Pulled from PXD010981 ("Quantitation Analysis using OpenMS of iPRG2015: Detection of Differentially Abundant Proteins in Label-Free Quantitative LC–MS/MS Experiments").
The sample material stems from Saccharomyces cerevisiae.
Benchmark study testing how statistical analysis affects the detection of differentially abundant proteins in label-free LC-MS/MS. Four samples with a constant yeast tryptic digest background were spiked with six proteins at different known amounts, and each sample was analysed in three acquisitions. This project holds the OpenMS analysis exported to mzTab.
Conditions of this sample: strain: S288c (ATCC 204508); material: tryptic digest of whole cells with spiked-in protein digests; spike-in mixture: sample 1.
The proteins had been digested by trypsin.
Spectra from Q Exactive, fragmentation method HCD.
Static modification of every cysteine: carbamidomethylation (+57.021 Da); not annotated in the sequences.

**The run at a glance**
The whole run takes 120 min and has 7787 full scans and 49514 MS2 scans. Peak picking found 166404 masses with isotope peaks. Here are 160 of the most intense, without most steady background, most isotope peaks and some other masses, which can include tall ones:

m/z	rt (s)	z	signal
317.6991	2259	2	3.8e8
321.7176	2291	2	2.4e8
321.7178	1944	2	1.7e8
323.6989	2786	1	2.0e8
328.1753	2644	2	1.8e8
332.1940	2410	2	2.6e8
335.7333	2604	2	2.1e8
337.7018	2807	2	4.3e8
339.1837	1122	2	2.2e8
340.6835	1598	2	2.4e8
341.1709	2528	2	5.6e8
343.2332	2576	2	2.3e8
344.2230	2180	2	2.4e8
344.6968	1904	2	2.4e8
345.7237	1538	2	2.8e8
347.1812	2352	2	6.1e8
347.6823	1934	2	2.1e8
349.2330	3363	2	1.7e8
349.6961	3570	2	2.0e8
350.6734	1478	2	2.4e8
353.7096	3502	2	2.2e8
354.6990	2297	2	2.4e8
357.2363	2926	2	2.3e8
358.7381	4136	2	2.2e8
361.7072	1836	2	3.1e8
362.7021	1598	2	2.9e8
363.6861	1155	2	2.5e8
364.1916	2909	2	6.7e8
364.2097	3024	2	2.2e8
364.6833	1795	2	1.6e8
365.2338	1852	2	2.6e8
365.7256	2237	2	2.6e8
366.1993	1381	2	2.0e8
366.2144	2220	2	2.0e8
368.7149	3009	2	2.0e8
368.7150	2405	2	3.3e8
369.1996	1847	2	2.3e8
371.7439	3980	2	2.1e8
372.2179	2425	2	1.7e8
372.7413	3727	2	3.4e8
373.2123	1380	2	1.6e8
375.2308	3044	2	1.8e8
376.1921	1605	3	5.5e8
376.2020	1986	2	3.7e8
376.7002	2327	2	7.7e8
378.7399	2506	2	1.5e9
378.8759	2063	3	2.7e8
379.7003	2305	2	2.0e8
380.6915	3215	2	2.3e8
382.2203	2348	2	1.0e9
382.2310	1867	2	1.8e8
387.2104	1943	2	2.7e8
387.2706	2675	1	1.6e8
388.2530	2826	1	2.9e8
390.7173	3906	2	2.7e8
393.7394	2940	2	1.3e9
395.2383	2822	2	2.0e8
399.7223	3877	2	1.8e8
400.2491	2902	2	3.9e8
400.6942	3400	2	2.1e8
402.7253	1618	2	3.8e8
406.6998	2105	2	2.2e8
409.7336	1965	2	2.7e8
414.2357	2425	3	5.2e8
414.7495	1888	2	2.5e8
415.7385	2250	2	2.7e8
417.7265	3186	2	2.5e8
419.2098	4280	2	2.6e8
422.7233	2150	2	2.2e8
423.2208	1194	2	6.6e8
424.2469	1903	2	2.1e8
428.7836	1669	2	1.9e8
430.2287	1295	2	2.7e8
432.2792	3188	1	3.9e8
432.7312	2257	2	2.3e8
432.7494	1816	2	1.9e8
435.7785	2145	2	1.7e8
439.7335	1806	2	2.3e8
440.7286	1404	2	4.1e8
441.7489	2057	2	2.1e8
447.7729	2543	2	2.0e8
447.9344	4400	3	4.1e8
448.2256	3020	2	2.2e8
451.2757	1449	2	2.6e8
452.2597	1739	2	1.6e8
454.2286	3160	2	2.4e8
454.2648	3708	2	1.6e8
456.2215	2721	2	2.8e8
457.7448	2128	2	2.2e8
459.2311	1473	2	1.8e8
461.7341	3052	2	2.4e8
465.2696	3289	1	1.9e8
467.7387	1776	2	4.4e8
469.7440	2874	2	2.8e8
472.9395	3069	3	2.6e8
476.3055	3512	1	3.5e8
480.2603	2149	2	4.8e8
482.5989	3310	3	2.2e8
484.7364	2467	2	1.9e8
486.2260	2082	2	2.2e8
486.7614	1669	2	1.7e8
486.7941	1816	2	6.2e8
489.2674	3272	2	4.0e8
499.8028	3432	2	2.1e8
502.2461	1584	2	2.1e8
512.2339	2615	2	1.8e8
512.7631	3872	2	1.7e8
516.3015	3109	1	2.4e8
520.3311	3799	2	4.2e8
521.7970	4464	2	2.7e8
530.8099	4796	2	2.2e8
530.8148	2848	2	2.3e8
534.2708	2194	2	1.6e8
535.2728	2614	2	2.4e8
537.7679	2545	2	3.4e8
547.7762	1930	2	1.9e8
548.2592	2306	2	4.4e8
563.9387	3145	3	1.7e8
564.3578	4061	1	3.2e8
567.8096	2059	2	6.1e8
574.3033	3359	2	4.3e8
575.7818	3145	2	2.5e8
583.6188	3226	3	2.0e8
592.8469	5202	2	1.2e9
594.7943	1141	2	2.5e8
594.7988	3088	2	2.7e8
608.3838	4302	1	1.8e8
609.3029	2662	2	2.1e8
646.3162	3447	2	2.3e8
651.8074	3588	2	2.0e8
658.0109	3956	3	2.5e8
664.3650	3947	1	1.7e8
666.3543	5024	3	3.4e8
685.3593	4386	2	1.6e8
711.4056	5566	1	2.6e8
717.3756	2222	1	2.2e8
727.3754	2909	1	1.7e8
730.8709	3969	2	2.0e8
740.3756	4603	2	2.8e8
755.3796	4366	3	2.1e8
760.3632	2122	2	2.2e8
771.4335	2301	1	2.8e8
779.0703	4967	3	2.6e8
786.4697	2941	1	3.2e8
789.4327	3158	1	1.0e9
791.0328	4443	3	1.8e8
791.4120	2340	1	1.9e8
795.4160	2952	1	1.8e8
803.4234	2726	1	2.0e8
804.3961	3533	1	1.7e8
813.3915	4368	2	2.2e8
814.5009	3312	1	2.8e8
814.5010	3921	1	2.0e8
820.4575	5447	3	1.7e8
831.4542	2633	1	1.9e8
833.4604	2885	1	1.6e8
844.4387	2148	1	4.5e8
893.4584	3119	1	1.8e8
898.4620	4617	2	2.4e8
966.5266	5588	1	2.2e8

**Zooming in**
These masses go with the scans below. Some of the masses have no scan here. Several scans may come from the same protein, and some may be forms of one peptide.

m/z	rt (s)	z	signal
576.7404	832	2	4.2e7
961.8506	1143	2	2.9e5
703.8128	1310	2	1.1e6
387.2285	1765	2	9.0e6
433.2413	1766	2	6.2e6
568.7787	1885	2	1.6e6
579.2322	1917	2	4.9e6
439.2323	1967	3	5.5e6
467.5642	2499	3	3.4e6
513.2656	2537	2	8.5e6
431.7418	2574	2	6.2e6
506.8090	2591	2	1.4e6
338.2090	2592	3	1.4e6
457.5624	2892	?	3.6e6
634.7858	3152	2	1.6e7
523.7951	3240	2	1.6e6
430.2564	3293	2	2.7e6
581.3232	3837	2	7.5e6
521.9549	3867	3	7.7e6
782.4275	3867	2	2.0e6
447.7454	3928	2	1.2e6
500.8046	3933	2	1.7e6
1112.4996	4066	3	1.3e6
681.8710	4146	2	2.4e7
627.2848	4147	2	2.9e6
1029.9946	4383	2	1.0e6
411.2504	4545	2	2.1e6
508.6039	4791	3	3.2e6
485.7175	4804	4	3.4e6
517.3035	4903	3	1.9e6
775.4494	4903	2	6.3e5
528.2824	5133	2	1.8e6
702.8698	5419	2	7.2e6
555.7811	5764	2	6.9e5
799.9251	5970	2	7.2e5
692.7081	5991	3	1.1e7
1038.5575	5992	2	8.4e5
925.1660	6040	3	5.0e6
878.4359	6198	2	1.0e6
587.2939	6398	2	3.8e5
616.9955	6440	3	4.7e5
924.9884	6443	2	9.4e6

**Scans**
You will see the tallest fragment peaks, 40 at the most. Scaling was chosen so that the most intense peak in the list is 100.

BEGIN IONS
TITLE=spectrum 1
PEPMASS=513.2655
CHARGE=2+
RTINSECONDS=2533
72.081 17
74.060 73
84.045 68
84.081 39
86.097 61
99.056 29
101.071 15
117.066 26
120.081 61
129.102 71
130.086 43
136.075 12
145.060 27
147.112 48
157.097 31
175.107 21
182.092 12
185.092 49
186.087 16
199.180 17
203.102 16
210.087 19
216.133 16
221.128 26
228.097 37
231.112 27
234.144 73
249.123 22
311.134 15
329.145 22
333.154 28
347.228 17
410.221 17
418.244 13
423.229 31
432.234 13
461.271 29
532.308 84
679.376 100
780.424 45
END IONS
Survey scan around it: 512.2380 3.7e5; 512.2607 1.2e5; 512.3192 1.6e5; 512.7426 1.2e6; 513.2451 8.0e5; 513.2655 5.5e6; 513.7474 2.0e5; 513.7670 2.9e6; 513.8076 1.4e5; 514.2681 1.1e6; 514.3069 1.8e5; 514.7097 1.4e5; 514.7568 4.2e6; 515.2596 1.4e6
Peak identities: 147.112: y(1), 234.144: y(2), 347.228: y(3), 461.271: y(4), 532.308: y(5), 679.376: y(6), 780.424: y(7), 145.060: b(2), 129.102: y(1)-H2O, 130.086: y(1)-NH3, 216.133: y(2)-H2O, 432.234: y(8)-H2O^2+, 228.097: b(3)-H2O, 329.145: b(4)-H2O, 117.066: a(2), 175.107: internal TT-CO, 185.092: internal TT-H2O, 186.087: internal AN, 203.102: internal TT, 221.128: internal TF-CO, 231.112: internal TF-H2O, 249.123: internal TF, 333.154: internal FAN, 74.060: imm(T), 84.081: imm(K-NH3), 86.097: imm(L/I), 120.081: imm(F)
Proposed sequence: GSTTFANISK (confidence 99%)
From: FACT complex subunit POB3 (POB3, Q04636)

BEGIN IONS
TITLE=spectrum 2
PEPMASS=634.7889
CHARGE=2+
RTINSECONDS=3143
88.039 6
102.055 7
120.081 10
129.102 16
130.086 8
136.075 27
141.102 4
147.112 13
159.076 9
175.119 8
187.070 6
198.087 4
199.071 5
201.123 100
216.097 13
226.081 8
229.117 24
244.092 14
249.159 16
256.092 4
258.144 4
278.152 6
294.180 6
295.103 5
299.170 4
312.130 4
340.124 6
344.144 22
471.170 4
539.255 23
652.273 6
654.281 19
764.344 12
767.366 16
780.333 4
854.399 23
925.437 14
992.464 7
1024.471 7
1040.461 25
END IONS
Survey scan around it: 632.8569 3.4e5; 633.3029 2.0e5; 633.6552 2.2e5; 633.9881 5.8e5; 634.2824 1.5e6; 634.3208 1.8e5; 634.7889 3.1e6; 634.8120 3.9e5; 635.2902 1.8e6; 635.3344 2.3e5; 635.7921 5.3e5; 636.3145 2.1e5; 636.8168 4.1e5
Peak identities: 175.119: y(1), 539.255: y(4), 654.281: y(5), 767.366: y(6), 854.399: y(7), 925.437: y(8), 1040.461: y(9), 229.117: b(2), 344.144: b(3), 88.039: a(1), 201.123: a(2), 159.076: internal AS, 187.070: internal DA, 136.075: imm(Y)
Proposed sequence: DIDASLDYNSR (confidence 99%)
From: 60S ribosomal export protein NMD3 (NMD3, P38861)

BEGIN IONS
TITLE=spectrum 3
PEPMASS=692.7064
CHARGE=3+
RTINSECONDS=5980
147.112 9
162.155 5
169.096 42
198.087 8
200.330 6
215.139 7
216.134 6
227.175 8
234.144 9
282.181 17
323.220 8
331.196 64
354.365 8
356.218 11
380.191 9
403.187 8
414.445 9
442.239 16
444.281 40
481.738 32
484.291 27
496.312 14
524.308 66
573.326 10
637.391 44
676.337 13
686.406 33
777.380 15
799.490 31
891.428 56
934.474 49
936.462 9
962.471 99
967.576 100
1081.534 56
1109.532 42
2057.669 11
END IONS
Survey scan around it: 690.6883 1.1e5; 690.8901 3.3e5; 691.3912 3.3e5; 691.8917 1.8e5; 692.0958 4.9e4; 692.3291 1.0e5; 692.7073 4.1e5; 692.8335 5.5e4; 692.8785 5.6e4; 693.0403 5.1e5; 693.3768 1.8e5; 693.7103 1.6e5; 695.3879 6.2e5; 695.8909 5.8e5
Peak identities: 147.112: y(1), 234.144: y(2), 331.196: y(3), 444.281: y(4), 573.326: y(5), 686.406: y(6), 799.490: y(7), 967.576: y(9), 484.291: y(9)^2+, 442.239: b(4), 676.337: b(6), 777.380: b(7), 891.428: b(8), 962.471: b(9), 481.738: b(9)^2+, 1109.532: b(10), 216.134: y(2)-H2O, 380.191: b(7)-H2O^2+, 934.474: a(9), 1081.534: a(10), 169.096: internal PA, 227.175: internal IL, 282.181: internal PAI, 356.218: internal ILE, 524.308: internal PAILE, 637.391: internal PAILEI
Proposed sequence: ARVDSFTNAFPAILEIPSK (confidence 99%)
From: V-type proton ATPase subunit F (VMA7, P39111)

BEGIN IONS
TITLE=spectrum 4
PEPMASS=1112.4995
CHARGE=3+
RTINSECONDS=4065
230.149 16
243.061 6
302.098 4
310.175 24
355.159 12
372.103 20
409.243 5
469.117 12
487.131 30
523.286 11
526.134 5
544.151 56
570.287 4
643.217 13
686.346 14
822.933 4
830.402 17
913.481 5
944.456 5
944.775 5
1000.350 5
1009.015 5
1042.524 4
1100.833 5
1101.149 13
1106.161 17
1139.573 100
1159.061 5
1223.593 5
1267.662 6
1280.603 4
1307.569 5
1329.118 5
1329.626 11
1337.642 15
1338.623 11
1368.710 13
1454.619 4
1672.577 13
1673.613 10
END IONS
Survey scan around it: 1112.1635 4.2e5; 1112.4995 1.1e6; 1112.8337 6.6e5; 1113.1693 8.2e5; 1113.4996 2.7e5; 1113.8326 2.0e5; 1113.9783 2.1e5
Peak identities: nothing assigned
Proposed sequence: unassigned

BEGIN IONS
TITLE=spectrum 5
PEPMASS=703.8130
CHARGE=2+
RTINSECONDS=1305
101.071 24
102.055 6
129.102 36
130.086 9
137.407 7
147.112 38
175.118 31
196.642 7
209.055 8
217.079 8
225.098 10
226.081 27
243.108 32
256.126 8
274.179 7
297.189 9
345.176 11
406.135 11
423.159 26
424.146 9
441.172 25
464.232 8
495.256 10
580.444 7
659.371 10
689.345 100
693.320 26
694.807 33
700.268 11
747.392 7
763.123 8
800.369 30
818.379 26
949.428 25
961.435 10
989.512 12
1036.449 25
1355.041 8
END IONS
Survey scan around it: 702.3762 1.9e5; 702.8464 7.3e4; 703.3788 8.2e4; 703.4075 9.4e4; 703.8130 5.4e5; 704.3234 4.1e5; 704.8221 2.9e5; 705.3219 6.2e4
Peak identities: 147.112: y(1), 464.232: y(4), 689.345: y(6), 345.176: y(6)^2+, 818.379: y(7), 949.428: y(8), 1036.449: y(9), 243.108: b(2), 129.102: y(1)-H2O, 130.086: y(1)-NH3, 800.369: y(7)-H2O, 225.098: b(2)-H2O, 226.081: b(2)-NH3, 441.172: b(4)-NH3, 700.268: b(6)-H2O, 101.071: a(1), 694.807: precursor-H2O^2+, 102.055: imm(E)
Proposed sequence: QNQSMEPQETSK (confidence 99%)
From: Transcription factor SPN1 (SPN1, Q06505)

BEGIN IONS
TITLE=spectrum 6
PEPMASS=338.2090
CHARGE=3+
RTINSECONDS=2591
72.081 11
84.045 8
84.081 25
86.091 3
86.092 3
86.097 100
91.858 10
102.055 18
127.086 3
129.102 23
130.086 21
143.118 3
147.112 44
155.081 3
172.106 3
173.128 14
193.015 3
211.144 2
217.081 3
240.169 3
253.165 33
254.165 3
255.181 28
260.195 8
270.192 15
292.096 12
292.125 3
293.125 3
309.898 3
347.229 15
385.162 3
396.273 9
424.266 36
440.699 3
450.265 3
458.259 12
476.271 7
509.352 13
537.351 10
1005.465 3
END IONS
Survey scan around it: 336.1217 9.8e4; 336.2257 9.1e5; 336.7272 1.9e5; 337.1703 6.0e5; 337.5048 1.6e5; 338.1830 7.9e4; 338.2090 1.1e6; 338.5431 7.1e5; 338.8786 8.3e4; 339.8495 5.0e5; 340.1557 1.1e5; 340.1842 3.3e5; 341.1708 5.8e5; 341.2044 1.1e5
Peak identities: 147.112: y(1), 260.195: y(2), 347.229: y(3), 476.271: y(4), 450.265: y(8)^2+, 270.192: b(2), 424.266: b(4), 537.351: b(5), 129.102: y(1)-H2O, 130.086: y(1)-NH3, 458.259: y(4)-H2O, 253.165: b(2)-NH3, 127.086: b(2)-NH3^2+, 396.273: a(4), 509.352: a(5), 155.081: internal PG, 217.081: internal ES, 84.045: imm(E-H2O), 84.081: imm(K-NH3), 86.097: imm(L/I), 102.055: imm(E)
Proposed sequence: LRPGLESIK (confidence 99%)
From: Phosphate system positive regulatory protein PHO81 (PHO81, P17442)

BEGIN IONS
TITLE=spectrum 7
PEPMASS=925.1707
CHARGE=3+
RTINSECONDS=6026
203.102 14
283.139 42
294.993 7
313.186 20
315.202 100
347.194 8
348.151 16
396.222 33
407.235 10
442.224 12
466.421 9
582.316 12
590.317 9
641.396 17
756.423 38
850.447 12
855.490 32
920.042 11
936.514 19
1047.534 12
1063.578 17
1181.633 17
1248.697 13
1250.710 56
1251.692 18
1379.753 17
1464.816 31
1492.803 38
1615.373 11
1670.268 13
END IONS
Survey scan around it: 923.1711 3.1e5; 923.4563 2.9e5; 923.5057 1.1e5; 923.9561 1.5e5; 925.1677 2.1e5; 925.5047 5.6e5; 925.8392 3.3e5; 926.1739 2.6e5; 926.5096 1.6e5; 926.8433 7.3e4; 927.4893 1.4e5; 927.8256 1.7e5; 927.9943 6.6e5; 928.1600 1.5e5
Peak identities: nothing assigned
Proposed sequence: unknown

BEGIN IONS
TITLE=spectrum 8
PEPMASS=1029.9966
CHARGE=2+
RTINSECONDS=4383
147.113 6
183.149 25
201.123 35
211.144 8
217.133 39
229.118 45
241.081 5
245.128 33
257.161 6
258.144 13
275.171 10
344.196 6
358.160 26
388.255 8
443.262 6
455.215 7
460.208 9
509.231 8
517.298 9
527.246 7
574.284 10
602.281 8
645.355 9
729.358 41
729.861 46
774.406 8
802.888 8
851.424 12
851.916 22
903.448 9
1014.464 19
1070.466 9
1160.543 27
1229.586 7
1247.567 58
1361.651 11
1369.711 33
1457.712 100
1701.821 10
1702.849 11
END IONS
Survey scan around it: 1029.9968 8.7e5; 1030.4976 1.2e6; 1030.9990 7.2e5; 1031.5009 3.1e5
Peak identities: 147.113: y(1), 275.171: y(2), 388.255: y(3), 517.298: y(4), 645.355: y(5), 903.448: y(7), 1160.543: y(9), 1247.567: y(10), 1457.712: y(12), 729.358: y(12)^2+, 802.888: y(13)^2+, 1701.821: y(14), 851.424: y(14)^2+, 229.118: b(2), 358.160: b(3), 455.215: b(4), 602.281: b(5), 257.161: y(2)-H2O, 258.144: y(2)-NH3, 1014.464: y(8)-NH3, 201.123: a(2), 574.284: a(5), 183.149: internal PL-CO, 211.144: internal PL, 217.133: internal PF-CO, 245.128: internal PF, 729.861: y(12)^2+ iso1
Proposed sequence: VEEPFPLSEQEEQEIQK (confidence 99%)
From: tRNA pseudouridine synthase 4 (PUS4, P48567)

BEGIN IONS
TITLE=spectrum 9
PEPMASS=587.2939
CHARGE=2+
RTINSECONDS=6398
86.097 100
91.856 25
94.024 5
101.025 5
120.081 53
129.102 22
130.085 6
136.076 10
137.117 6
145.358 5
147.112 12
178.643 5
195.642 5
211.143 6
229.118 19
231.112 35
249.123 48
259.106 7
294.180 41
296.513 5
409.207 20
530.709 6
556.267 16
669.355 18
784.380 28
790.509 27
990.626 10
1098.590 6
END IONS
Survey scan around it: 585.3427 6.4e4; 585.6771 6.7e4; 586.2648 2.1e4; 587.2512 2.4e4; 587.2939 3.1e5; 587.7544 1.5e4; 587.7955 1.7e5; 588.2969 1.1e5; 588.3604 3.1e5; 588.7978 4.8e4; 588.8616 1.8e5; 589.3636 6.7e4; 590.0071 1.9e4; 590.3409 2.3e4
Peak identities: 147.112: y(1), 294.180: y(2), 409.207: y(3), 556.267: y(4), 669.355: y(5), 784.380: y(6), 129.102: y(1)-H2O, 130.085: y(1)-NH3, 259.106: b(2)-H2O, 249.123: a(2), 229.118: internal ID, 86.097: imm(L/I), 120.081: imm(F)
Proposed sequence: EFIDLFDFK (confidence 99%)
From: ARF guanine-nucleotide exchange factor 1 (GEA1, P47102)

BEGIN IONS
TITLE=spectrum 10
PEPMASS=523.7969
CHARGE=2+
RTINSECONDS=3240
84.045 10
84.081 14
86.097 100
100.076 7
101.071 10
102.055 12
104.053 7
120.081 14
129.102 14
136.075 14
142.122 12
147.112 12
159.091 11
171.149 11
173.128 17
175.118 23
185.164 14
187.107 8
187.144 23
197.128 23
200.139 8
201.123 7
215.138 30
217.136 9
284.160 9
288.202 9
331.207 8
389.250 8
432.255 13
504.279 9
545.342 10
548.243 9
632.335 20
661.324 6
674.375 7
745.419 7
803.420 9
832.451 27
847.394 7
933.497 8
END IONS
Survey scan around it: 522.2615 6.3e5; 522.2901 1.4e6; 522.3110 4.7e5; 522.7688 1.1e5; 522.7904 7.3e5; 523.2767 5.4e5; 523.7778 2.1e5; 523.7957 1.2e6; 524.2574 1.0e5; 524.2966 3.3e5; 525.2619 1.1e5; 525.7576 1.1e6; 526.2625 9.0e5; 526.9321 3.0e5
Peak identities: 175.118: y(1), 288.202: y(2), 389.250: y(3), 504.279: y(4), 632.335: y(5), 745.419: y(6), 832.451: y(7), 933.497: y(8), 215.138: b(2), 197.128: b(2)-H2O, 284.160: b(3)-H2O, 187.144: a(2), 173.128: internal SI-CO, 201.123: internal SI, 84.045: imm(Q-NH3), 86.097: imm(L/I), 101.071: imm(Q)
Proposed sequence: LTSIQDTLR (confidence 99%)
From: Mediator of RNA polymerase II transcription subunit 7 (MED7, Q08278)

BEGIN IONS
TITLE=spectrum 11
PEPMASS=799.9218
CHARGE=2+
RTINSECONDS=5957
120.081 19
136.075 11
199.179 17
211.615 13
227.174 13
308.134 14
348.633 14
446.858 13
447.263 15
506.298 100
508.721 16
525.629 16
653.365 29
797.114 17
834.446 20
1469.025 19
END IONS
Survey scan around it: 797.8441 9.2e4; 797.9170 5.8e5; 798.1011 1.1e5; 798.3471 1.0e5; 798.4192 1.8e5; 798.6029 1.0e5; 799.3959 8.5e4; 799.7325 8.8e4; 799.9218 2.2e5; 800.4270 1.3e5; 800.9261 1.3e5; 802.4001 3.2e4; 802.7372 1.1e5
Peak identities: 506.298: y(4), 653.365: y(5), 227.174: b(2), 199.179: a(2), 120.081: imm(F), 136.075: imm(Y)
Proposed sequence: ILQGCFNIFPYVK (confidence 90%)
From: Chromosome transmission fidelity protein 18 (CTF18, P49956)

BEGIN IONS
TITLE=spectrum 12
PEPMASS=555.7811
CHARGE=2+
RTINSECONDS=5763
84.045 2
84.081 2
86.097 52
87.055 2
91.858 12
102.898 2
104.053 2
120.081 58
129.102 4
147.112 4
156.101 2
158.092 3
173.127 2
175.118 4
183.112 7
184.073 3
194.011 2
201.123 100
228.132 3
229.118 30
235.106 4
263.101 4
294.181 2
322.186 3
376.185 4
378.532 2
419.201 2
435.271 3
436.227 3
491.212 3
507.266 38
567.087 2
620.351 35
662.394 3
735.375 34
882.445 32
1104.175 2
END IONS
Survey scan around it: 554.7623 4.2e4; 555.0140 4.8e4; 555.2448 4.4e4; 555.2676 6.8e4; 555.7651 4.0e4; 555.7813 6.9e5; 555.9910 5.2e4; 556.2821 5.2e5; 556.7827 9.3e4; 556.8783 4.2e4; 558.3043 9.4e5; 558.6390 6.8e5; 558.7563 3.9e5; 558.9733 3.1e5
Peak identities: 175.118: y(1), 322.186: y(2), 436.227: y(3), 507.266: y(4), 620.351: y(5), 735.375: y(6), 882.445: y(7), 229.118: b(2), 376.185: b(3), 491.212: b(4), 158.092: y(1)-NH3, 419.201: y(3)-NH3, 201.123: a(2), 235.106: internal FD-CO, 263.101: internal FD, 86.097: imm(L/I), 87.055: imm(N), 120.081: imm(F)
Proposed sequence: DLFDIANFR (confidence 99%)
From: Malonyl CoA-acyl carrier protein transacylase, mitochondrial (MCT1, Q12283)

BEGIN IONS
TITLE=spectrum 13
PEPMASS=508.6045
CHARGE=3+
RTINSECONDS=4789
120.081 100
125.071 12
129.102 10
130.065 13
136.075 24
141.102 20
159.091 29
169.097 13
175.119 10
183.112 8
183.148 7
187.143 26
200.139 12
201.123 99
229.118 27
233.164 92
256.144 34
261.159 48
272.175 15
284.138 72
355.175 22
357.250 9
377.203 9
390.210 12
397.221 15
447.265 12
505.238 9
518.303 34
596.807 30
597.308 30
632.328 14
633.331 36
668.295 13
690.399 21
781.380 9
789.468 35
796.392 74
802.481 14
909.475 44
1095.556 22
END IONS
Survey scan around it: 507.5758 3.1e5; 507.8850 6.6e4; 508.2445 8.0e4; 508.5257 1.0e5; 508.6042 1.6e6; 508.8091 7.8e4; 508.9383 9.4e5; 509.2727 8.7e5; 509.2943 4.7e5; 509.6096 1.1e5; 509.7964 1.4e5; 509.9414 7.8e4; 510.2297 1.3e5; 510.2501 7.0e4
Peak identities: 447.265: y(4), 518.303: y(5), 633.331: y(6), 796.392: y(7), 909.475: y(8), 1095.556: y(9), 596.807: y(10)^2+, 632.328: y(11)^2+, 261.159: b(2), 129.102: y(1)-H2O, 233.164: a(2), 141.102: internal AP-CO, 169.097: internal AP, 256.144: internal PW-CO, 284.138: internal PW, 355.175: internal APW, 397.221: internal PWI, 120.081: imm(F), 136.075: imm(Y), 159.091: imm(W), 597.308: y(10)^2+ iso1
Proposed sequence: LFAPWIYDASGRK (confidence 99%)
From: Elongator complex protein 2 (ELP2, P42935)

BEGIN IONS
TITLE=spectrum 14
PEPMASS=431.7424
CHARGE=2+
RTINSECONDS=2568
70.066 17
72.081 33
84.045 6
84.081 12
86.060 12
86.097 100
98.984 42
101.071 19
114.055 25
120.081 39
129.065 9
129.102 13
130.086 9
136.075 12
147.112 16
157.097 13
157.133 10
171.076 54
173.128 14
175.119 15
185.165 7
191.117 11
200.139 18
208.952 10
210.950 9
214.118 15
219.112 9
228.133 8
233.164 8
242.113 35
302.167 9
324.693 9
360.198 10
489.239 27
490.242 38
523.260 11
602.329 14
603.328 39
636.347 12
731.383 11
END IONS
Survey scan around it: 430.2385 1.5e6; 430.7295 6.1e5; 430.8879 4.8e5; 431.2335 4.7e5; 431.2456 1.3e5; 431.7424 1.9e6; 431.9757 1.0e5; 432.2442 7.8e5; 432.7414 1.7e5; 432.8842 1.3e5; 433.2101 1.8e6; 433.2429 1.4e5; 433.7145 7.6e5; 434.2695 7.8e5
Peak identities: 147.112: y(1), 489.239: y(4), 602.329: b(5), 129.102: y(1)-H2O, 130.086: y(1)-NH3, 233.164: a(2), 84.081: imm(K-NH3), 86.097: imm(L/I), 120.081: imm(F)
Proposed sequence: FILNNNK (confidence 95%)
From: Protein ECM30 (ECM30, Q06673)

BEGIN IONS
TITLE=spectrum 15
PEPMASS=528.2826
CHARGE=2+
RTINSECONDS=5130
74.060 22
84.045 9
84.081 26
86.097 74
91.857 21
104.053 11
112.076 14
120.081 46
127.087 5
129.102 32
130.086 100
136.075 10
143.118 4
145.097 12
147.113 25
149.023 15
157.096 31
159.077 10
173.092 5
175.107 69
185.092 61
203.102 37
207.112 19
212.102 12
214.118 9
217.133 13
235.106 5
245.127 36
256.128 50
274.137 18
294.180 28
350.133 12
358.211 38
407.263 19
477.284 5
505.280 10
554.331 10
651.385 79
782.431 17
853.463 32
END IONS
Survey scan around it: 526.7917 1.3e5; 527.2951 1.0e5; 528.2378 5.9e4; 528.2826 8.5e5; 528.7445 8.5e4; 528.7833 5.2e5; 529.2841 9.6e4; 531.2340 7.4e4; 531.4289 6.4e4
Peak identities: 147.113: y(1), 294.180: y(2), 407.263: y(3), 554.331: y(4), 651.385: y(5), 782.431: y(6), 853.463: y(7), 203.102: b(2), 274.137: b(3), 129.102: y(1)-H2O, 130.086: y(1)-NH3, 185.092: b(2)-H2O, 256.128: b(3)-H2O, 74.060: a(1), 175.107: a(2), 145.097: internal TA-CO, 173.092: internal TA, 217.133: internal PF-CO, 245.127: internal PF, 358.211: internal PFL, 505.280: internal PFLF, 84.081: imm(K-NH3), 86.097: imm(L/I), 104.053: imm(M), 120.081: imm(F)
Proposed sequence: TTAMPFLFK (confidence 99%)
From: Phosphate system positive regulatory protein PHO81 (PHO81, P17442)

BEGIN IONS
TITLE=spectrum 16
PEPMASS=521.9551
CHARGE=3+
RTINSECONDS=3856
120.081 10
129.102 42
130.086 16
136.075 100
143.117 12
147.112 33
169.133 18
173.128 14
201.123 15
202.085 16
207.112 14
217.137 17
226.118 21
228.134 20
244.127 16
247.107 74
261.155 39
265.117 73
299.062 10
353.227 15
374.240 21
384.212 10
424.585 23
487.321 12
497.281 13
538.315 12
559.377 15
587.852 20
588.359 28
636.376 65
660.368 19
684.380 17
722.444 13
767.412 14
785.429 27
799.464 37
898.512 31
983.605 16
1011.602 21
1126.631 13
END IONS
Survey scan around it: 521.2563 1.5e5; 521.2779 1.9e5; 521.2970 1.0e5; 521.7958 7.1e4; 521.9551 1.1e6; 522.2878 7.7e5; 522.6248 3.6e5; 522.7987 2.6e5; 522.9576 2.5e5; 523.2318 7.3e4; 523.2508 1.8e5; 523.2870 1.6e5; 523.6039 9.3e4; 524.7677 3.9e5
Peak identities: 147.112: y(1), 261.155: y(2), 374.240: y(3), 487.321: y(4), 538.315: y(9)^2+, 587.852: y(10)^2+, 636.376: y(11)^2+, 424.585: y(11)^3+, 129.102: y(1)-H2O, 130.086: y(1)-NH3, 244.127: y(2)-NH3, 265.117: a(2), 228.134: internal LN, 353.227: internal PVR, 684.380: internal PVRPAY, 136.075: imm(Y), 588.359: y(10)^2+ iso1
Proposed sequence: EYPVRPAYTLLNK (confidence 99%)
From: Synaptobrevin homolog YKT6 (YKT6, P36015)

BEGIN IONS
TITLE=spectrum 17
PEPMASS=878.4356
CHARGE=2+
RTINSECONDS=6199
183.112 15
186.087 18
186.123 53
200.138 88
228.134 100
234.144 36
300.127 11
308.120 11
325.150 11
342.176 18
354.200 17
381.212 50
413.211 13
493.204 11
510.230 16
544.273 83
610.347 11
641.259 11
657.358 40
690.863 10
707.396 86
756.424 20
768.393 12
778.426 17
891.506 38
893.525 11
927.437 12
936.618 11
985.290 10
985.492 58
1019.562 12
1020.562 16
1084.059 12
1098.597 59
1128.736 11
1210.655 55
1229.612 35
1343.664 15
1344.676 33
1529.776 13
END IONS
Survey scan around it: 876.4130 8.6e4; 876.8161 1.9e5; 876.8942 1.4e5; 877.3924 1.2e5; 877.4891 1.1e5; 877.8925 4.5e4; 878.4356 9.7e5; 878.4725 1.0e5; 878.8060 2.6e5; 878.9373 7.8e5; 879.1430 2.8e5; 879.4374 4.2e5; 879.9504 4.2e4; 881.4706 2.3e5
Peak identities: 234.144: y(2), 381.212: y(3), 544.273: y(4), 657.358: y(5), 756.424: y(6), 985.492: y(8), 1098.597: y(9), 1229.612: y(10), 1343.664: y(11), 228.134: b(2), 342.176: b(3), 413.211: b(4), 325.150: b(3)-NH3, 510.230: b(5)-NH3, 641.259: b(6)-NH3, 200.138: a(2), 186.087: internal NA, 300.127: internal NAN
Proposed sequence: NLNANMLNDVLYFSK (confidence 99%)
From: tRNA pseudouridine synthase 4 (PUS4, P48567)

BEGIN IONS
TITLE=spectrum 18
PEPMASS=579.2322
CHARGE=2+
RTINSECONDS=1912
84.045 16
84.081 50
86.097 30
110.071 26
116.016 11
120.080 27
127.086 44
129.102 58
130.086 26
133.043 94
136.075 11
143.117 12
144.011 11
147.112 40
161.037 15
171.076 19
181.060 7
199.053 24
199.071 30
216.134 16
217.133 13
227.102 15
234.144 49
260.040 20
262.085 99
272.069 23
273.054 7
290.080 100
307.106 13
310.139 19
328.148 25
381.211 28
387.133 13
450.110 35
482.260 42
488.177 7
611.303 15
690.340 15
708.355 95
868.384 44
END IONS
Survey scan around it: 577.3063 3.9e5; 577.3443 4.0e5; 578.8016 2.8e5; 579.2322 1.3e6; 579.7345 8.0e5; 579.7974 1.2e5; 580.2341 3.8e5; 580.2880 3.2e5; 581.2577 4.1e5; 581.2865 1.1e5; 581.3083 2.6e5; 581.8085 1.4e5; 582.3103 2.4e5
Peak identities: 147.112: y(1), 234.144: y(2), 381.211: y(3), 482.260: y(4), 611.303: y(5), 708.355: y(6), 868.384: y(7), 290.080: b(2), 450.110: b(3), 129.102: y(1)-H2O, 130.086: y(1)-NH3, 216.134: y(2)-H2O, 690.340: y(6)-H2O, 272.069: b(2)-H2O, 133.043: a(1), 262.085: a(2), 227.102: internal PE, 310.139: internal PET-H2O, 328.148: internal PET, 387.133: internal ECP, 488.177: internal CPET, 84.045: imm(E-H2O), 84.081: imm(K-NH3), 120.080: imm(F)
Proposed sequence: CECPETFSK (confidence 99%)
From: 2-dehydropantoate 2-reductase (PAN5, P38787)

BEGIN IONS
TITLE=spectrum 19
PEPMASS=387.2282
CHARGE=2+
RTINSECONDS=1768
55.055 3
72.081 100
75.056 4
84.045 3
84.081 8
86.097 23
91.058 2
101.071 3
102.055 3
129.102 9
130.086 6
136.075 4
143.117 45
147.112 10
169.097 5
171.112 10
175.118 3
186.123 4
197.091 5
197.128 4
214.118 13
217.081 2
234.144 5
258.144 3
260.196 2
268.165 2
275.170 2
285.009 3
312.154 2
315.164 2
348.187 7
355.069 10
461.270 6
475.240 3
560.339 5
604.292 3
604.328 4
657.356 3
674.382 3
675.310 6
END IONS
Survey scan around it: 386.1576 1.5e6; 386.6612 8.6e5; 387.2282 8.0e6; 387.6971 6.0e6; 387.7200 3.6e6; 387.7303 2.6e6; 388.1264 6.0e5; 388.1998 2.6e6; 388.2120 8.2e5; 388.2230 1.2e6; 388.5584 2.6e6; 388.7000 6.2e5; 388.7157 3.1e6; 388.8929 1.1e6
Peak identities: 147.112: y(1), 234.144: y(2), 348.187: y(3), 461.270: y(4), 560.339: y(5), 674.382: y(6), 214.118: b(2), 129.102: y(1)-H2O, 130.086: y(1)-NH3, 657.356: y(6)-NH3, 197.091: b(2)-NH3, 186.123: a(2), 315.164: internal LNS, 72.081: imm(V), 84.081: imm(K-NH3), 86.097: imm(L/I)
Proposed sequence: VNVLNSK (confidence 99%)
From: Protein ERP1 (ERP1, Q05359)

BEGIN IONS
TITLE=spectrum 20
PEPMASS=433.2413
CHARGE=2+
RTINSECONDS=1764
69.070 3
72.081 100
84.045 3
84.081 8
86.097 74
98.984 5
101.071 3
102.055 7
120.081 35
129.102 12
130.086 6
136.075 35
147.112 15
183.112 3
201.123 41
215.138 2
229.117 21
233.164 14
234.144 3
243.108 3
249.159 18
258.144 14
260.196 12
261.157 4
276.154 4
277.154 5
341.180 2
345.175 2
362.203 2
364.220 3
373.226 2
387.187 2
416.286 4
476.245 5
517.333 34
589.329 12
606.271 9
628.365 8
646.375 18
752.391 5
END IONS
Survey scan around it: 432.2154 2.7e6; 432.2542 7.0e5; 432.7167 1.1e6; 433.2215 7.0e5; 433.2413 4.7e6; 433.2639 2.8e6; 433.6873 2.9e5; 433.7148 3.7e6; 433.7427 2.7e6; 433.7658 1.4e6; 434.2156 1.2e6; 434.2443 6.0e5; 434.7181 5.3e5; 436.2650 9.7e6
Peak identities: 147.112: y(1), 234.144: y(2), 362.203: y(3), 476.245: y(4), 589.329: y(5), 752.391: y(6), 277.154: b(2), 129.102: y(1)-H2O, 130.086: y(1)-NH3, 345.175: y(3)-NH3, 249.159: a(2), 84.045: imm(Q-NH3), 84.081: imm(K-NH3), 86.097: imm(L/I), 101.071: imm(Q), 136.075: imm(Y)
Proposed sequence: IYLNQSK (confidence 99%)
From: FACT complex subunit POB3 (POB3, Q04636)

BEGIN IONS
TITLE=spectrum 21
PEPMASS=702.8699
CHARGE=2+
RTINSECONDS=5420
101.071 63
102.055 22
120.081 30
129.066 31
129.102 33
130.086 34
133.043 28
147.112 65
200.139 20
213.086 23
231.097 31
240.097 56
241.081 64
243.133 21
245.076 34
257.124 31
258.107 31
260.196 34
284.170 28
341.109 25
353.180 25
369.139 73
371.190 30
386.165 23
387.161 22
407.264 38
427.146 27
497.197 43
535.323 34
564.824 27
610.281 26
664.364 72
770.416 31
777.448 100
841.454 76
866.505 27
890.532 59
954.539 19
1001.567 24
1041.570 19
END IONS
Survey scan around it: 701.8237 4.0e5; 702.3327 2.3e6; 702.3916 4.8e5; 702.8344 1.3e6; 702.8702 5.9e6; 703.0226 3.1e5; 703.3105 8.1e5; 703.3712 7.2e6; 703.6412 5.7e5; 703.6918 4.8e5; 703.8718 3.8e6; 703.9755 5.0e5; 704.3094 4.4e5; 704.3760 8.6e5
Peak identities: 147.112: y(1), 260.196: y(2), 407.264: y(3), 535.323: y(4), 664.364: y(5), 777.448: y(6), 890.532: y(7), 129.102: y(1)-H2O, 130.086: y(1)-NH3, 1001.567: y(8)-NH3, 564.824: y(9)-H2O^2+, 241.081: b(2)-H2O, 369.139: b(3)-H2O, 497.197: b(4)-H2O, 610.281: b(5)-H2O, 102.055: a(1), 231.097: a(2), 240.097: internal EQ-H2O, 243.133: internal LE, 257.124: internal QQ, 258.107: internal EQ, 353.180: internal LEQ-H2O, 371.190: internal LEQ, 386.165: internal EQQ, 101.071: imm(Q), 120.081: imm(F)
Proposed sequence: EEQQLLEQFLK (confidence 98%)
From: FACT complex subunit POB3 (POB3, Q04636)
Probably co-isolated: SDCSIATFSLFR [z=2] - 770.416: y(6), 841.454: y(7), 954.539: y(8), 1041.570: y(9)

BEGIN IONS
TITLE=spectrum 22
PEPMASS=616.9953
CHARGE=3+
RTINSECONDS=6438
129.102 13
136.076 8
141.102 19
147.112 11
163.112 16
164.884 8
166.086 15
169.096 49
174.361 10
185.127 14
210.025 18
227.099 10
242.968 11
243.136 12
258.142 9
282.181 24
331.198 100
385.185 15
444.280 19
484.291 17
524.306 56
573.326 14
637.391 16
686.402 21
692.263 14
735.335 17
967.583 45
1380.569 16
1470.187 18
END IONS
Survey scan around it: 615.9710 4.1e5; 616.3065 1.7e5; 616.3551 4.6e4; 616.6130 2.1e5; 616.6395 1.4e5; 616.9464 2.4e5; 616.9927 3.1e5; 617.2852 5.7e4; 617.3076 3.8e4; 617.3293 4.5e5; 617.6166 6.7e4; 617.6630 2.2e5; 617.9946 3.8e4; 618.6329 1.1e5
Against scan 3, this peptide measures about 227.13 Da lighter. Recurring here: scan 3's y(1), y(3), y(4), y(5), y(6), y(9) and y(9)^2+. Moved by the same mass: that scan's b(9) to 735.335 (b(7) here).
Peak identities: 147.112: y(1), 331.198: y(3), 444.280: y(4), 573.326: y(5), 686.402: y(6), 967.583: y(9), 484.291: y(9)^2+, 735.335: b(7), 129.102: y(1)-H2O, 282.181: internal PAI, 524.306: internal PAILE, 637.391: internal PAILEI
Proposed sequence: VDSFTNAFPAILEIPSK (confidence 90%)
From: V-type proton ATPase subunit F (VMA7, P39111)

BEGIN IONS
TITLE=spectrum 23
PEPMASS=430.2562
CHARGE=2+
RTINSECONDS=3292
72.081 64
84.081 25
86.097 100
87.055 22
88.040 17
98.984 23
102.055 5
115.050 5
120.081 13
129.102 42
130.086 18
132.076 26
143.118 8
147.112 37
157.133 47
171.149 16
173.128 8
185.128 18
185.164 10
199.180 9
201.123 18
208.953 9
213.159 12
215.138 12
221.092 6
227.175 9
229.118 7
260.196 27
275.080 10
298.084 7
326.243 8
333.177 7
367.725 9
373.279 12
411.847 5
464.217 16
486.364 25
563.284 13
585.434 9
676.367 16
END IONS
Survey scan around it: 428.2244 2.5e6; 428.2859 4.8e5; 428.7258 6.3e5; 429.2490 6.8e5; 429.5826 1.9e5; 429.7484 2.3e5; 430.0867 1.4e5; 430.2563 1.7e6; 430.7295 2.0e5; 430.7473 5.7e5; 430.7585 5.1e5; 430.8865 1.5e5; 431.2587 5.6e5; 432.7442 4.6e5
Peak identities: 147.112: y(1), 260.196: y(2), 373.279: y(3), 486.364: y(4), 585.434: y(5), 275.080: b(2), 129.102: y(1)-H2O, 130.086: y(1)-NH3, 87.055: a(1), 185.164: internal VI-CO, 199.180: internal II-CO, 213.159: internal VI, 227.175: internal II, 326.243: internal VII, 72.081: imm(V), 84.081: imm(K-NH3), 86.097: imm(L/I)
Proposed sequence: NCVIILK (confidence 99%)
From: Transcription initiation factor IIF subunit alpha (TFG1, P41895)

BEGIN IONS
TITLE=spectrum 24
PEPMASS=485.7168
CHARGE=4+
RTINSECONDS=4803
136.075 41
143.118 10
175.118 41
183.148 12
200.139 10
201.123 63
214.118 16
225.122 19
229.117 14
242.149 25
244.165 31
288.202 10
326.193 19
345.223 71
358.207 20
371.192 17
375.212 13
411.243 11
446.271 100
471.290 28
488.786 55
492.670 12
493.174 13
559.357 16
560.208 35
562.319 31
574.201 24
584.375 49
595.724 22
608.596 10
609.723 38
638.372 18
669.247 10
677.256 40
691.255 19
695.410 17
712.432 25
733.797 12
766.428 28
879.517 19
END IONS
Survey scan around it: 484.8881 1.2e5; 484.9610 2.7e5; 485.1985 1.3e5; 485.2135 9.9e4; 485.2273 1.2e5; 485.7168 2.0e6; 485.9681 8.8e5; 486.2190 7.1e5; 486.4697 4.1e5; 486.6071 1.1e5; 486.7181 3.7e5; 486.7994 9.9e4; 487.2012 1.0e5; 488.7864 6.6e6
Peak identities: nothing assigned
Proposed sequence: no confident match

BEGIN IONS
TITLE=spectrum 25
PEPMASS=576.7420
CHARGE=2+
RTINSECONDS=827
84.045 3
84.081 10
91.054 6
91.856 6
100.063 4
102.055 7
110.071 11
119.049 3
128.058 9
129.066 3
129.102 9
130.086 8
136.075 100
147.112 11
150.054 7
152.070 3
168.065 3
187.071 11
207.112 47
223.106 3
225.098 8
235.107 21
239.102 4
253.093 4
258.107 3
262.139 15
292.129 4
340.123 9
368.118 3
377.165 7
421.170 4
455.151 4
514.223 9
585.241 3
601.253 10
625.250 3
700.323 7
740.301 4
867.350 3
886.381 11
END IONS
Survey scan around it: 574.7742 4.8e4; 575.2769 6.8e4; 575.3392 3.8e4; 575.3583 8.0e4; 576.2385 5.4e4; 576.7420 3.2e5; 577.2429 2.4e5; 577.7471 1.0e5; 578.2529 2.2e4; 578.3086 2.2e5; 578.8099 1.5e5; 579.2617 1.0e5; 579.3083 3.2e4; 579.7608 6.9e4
Peak identities: nothing assigned
Proposed sequence: not identified

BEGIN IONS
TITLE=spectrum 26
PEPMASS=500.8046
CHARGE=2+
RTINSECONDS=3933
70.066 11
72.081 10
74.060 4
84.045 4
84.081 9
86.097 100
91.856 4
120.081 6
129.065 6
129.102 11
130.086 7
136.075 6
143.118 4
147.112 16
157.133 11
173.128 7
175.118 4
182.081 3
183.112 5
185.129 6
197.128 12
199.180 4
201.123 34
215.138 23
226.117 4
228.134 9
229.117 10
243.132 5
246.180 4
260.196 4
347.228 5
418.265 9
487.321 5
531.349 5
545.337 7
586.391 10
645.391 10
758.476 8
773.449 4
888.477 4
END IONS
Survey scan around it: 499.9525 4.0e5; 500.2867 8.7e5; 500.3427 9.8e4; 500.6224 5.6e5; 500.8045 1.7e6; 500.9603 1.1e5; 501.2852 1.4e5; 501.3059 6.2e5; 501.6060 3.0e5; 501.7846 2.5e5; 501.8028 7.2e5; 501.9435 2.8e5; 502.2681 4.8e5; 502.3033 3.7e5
Peak identities: 147.112: y(1), 246.180: y(2), 347.228: y(3), 418.265: y(4), 531.349: y(5), 645.391: y(6), 758.476: y(7), 243.132: b(2), 129.102: y(1)-H2O, 130.086: y(1)-NH3, 201.123: y(4)-NH3^2+, 215.138: a(2), 157.133: internal IA-CO, 185.129: internal IA, 228.134: internal LN, 72.081: imm(V), 74.060: imm(T), 84.045: imm(E-H2O), 84.081: imm(K-NH3), 86.097: imm(L/I)
Proposed sequence: EILNIATVK (confidence 99%)
From: Phosphate system positive regulatory protein PHO81 (PHO81, P17442)

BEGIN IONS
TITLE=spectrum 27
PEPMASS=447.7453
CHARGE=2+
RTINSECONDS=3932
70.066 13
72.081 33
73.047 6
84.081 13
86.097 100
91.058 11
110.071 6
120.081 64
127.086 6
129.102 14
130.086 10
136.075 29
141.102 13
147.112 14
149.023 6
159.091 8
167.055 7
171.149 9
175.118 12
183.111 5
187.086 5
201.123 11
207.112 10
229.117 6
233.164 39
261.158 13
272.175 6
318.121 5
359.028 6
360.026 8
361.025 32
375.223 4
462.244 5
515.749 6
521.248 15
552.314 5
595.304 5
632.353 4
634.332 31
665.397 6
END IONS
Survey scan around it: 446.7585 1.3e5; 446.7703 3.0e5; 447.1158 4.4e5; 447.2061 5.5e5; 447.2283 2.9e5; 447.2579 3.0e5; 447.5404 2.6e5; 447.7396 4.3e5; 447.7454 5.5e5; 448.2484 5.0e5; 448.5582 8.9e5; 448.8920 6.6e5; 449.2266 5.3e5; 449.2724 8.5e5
Peak identities: 175.118: y(1), 521.248: y(4), 634.332: y(5), 261.158: b(2), 318.121: y(2)-NH3, 233.164: a(2), 183.111: internal LS-H2O, 201.123: internal LS, 72.081: imm(V), 86.097: imm(L/I), 120.081: imm(F)
Proposed sequence: FLLSVCR (confidence 85%)
From: Elongator complex protein 2 (ELP2, P42935)

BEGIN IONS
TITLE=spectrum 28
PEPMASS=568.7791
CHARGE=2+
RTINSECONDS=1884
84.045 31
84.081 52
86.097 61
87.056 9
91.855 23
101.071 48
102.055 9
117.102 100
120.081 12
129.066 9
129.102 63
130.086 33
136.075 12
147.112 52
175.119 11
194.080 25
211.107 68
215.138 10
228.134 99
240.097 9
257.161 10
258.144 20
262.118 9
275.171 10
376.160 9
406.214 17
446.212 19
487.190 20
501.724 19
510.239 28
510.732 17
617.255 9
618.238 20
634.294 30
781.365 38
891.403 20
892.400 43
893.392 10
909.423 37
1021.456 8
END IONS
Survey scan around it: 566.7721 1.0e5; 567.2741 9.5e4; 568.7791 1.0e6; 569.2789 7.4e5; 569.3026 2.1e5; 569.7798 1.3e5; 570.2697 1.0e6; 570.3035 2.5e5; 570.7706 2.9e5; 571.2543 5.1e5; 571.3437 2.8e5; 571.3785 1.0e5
Peak identities: 147.112: y(1), 275.171: y(2), 406.214: y(3), 634.294: y(5), 781.365: y(6), 909.423: y(7), 228.134: b(2), 129.102: y(1)-H2O, 130.086: y(1)-NH3, 257.161: y(2)-H2O, 258.144: y(2)-NH3, 892.400: y(7)-NH3, 510.732: y(8)-NH3^2+, 211.107: b(2)-NH3, 262.118: internal FN, 376.160: internal FNN, 84.045: imm(Q-NH3), 84.081: imm(K-NH3), 87.056: imm(N), 101.071: imm(Q), 120.081: imm(F)
Proposed sequence: VQQFNNMQK (confidence 99%)
From: Inclusion body clearance protein IML2 (IML2, P47031)

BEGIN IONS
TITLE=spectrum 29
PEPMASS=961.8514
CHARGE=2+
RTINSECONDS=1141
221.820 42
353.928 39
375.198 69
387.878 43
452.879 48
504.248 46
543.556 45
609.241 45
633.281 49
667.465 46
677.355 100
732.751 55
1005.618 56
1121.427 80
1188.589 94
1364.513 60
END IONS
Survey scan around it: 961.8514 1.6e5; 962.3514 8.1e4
Peak identities: 375.198: y(4), 504.248: y(5), 633.281: y(6), 1121.427: y(10), 1364.513: y(12)
Proposed sequence: AGEDDANEDDEEEEGGNK (confidence 90%)
From: Elongator complex protein 2 (ELP2, P42935)

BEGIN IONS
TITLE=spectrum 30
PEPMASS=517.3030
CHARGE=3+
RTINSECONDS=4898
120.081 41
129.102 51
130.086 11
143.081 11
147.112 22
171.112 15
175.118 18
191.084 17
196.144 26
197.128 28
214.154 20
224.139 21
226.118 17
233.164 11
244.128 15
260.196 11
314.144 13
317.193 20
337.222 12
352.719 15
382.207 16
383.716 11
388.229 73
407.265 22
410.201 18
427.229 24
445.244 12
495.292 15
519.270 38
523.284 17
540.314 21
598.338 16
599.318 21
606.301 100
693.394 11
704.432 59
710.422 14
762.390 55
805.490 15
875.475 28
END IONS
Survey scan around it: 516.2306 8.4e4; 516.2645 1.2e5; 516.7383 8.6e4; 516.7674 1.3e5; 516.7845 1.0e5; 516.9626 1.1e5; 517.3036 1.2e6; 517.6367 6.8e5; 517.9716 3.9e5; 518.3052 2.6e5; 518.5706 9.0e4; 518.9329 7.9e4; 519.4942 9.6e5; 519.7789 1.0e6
Peak identities: 147.112: y(1), 260.196: y(2), 407.265: y(3), 704.432: y(6), 352.719: y(6)^2+, 598.338: y(10)^2+, 129.102: y(1)-H2O, 130.086: y(1)-NH3, 224.139: b(2)-H2O, 337.222: b(3)-H2O, 599.318: b(5)-H2O, 693.394: b(12)-H2O^2+, 214.154: a(2), 445.244: internal PTVF, 120.081: imm(F)
Proposed sequence: QIIFDKTPTVFLK (confidence 99%)
From: Dol-P-Man:Man(7)GlcNAc(2)-PP-Dol alpha-1,6-mannosyltransferase (ALG12, P53730)

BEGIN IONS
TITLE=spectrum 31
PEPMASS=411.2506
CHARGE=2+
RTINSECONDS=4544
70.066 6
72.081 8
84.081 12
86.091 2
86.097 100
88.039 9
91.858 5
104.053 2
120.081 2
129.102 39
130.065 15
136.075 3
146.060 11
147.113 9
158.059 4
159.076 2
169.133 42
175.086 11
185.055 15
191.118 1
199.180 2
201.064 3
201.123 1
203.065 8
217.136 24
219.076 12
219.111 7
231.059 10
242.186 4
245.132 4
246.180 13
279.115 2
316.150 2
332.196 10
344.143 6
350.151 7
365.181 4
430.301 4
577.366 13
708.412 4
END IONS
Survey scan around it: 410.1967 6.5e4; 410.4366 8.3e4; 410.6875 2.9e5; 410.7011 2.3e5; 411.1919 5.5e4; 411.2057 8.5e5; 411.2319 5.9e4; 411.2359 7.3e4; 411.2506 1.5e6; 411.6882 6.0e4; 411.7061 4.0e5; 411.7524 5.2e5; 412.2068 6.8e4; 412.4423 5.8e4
Peak identities: 147.113: y(1), 246.180: y(2), 430.301: y(4), 577.366: y(5), 708.412: y(6), 245.132: b(2), 129.102: y(1)-H2O, 217.136: a(2), 191.118: internal FA-CO, 219.111: internal FA, 279.115: internal MF, 332.196: internal FAI, 350.151: internal MFA, 72.081: imm(V), 84.081: imm(K-NH3), 86.097: imm(L/I), 104.053: imm(M), 120.081: imm(F)
Proposed sequence: LMFAIVK (confidence 99%)
From: Transcription initiation factor IIF subunit alpha (TFG1, P41895)

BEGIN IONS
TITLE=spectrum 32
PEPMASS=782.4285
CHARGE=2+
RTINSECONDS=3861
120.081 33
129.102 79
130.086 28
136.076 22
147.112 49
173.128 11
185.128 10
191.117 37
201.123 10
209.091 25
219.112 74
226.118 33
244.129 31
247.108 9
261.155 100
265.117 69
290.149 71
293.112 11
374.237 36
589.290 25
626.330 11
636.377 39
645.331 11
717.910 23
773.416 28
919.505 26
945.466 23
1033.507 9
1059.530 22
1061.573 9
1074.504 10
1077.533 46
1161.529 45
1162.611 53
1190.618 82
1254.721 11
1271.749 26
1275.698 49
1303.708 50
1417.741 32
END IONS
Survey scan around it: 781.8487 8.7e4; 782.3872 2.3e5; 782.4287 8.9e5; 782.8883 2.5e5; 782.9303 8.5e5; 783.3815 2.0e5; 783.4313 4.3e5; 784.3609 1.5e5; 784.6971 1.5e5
Same neutral mass as scan 16, in a different charge state and at about the same time. The peaks in common include scan 16's y(1), y(2), y(3) and y(11)^2+.
Peak identities: 147.112: y(1), 261.155: y(2), 374.237: y(3), 1271.749: y(11), 636.377: y(11)^2+, 717.910: y(12)^2+, 293.112: b(2), 645.331: b(5), 1077.533: b(9), 1190.618: b(10), 1303.708: b(11), 1417.741: b(12), 129.102: y(1)-H2O, 130.086: y(1)-NH3, 244.129: y(2)-NH3, 1254.721: y(11)-NH3, 1059.530: b(9)-H2O, 265.117: a(2), 1275.698: a(11), 773.416: precursor-H2O^2+, 136.076: imm(Y)
Proposed sequence: EYPVRPAYTLLNK (confidence 99%)
From: Synaptobrevin homolog YKT6 (YKT6, P36015)

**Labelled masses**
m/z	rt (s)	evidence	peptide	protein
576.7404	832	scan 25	unlabelled	-
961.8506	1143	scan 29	AGEDDANEDDEEEEGGNK	ELP2
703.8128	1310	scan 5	QNQSMEPQETSK	SPN1
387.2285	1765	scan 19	VNVLNSK	ERP1
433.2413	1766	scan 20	IYLNQSK	POB3
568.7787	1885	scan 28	VQQFNNMQK	IML2
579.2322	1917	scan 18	CECPETFSK	PAN5
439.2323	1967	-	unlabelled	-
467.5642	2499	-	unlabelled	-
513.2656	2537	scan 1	GSTTFANISK	POB3
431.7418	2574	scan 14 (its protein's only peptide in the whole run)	FILNNNK	ECM30 (rests on one peptide)
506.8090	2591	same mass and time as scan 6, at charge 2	LRPGLESIK	PHO81
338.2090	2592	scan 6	LRPGLESIK	PHO81
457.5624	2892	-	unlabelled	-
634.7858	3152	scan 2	DIDASLDYNSR	NMD3
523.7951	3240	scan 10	LTSIQDTLR	MED7
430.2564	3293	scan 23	NCVIILK	TFG1
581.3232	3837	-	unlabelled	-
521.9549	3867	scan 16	EYPVRPAYTLLNK	YKT6
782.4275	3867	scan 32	EYPVRPAYTLLNK	YKT6
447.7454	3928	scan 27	FLLSVCR	ELP2
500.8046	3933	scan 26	EILNIATVK	PHO81
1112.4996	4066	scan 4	unlabelled	-
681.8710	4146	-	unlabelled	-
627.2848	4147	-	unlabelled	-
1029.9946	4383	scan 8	VEEPFPLSEQEEQEIQK	PUS4
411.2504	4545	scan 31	LMFAIVK	TFG1
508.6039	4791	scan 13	LFAPWIYDASGRK	ELP2
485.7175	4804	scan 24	unlabelled	-
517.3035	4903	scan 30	QIIFDKTPTVFLK	ALG12
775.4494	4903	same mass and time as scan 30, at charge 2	QIIFDKTPTVFLK	ALG12
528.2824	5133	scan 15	TTAMPFLFK	PHO81
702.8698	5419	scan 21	EEQQLLEQFLK	POB3
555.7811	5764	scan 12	DLFDIANFR	MCT1
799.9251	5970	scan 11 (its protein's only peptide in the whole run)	ILQGCFNIFPYVK	CTF18 (rests on one peptide)
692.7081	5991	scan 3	ARVDSFTNAFPAILEIPSK	VMA7
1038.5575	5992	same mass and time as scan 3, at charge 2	ARVDSFTNAFPAILEIPSK	VMA7
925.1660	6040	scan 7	unlabelled	-
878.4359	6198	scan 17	NLNANMLNDVLYFSK	PUS4
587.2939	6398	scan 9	EFIDLFDFK	GEA1
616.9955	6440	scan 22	VDSFTNAFPAILEIPSK	VMA7
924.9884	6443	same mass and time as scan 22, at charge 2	VDSFTNAFPAILEIPSK	VMA7

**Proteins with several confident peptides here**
- Scans 1, 20 and 21: 3 peptides of FACT complex subunit POB3 (POB3, Q04636). These scans cover residues 8-14 and 446-466 of its 552 residues.
- Scans 3 and 22: 2 peptides of V-type proton ATPase subunit F (VMA7, P39111). These scans cover residues 79-97 of its 118 residues.
- Scans 6, 15 and 26: 3 peptides of Phosphate system positive regulatory protein PHO81 (PHO81, P17442). These scans cover residues 289-297, 718-726 and 821-829 of its 1178 residues.
- Scans 8 and 17: 2 peptides of tRNA pseudouridine synthase 4 (PUS4, P48567). These scans cover residues 218-232 and 247-263 of its 403 residues.
- Scans 13, 27 and 29: 3 peptides of Elongator complex protein 2 (ELP2, P42935). These scans cover residues 411-423, 504-521 and 620-626 of its 788 residues.
- Scans 23 and 31: 2 peptides of Transcription initiation factor IIF subunit alpha (TFG1, P41895). These scans cover residues 615-621 and 713-719 of its 735 residues.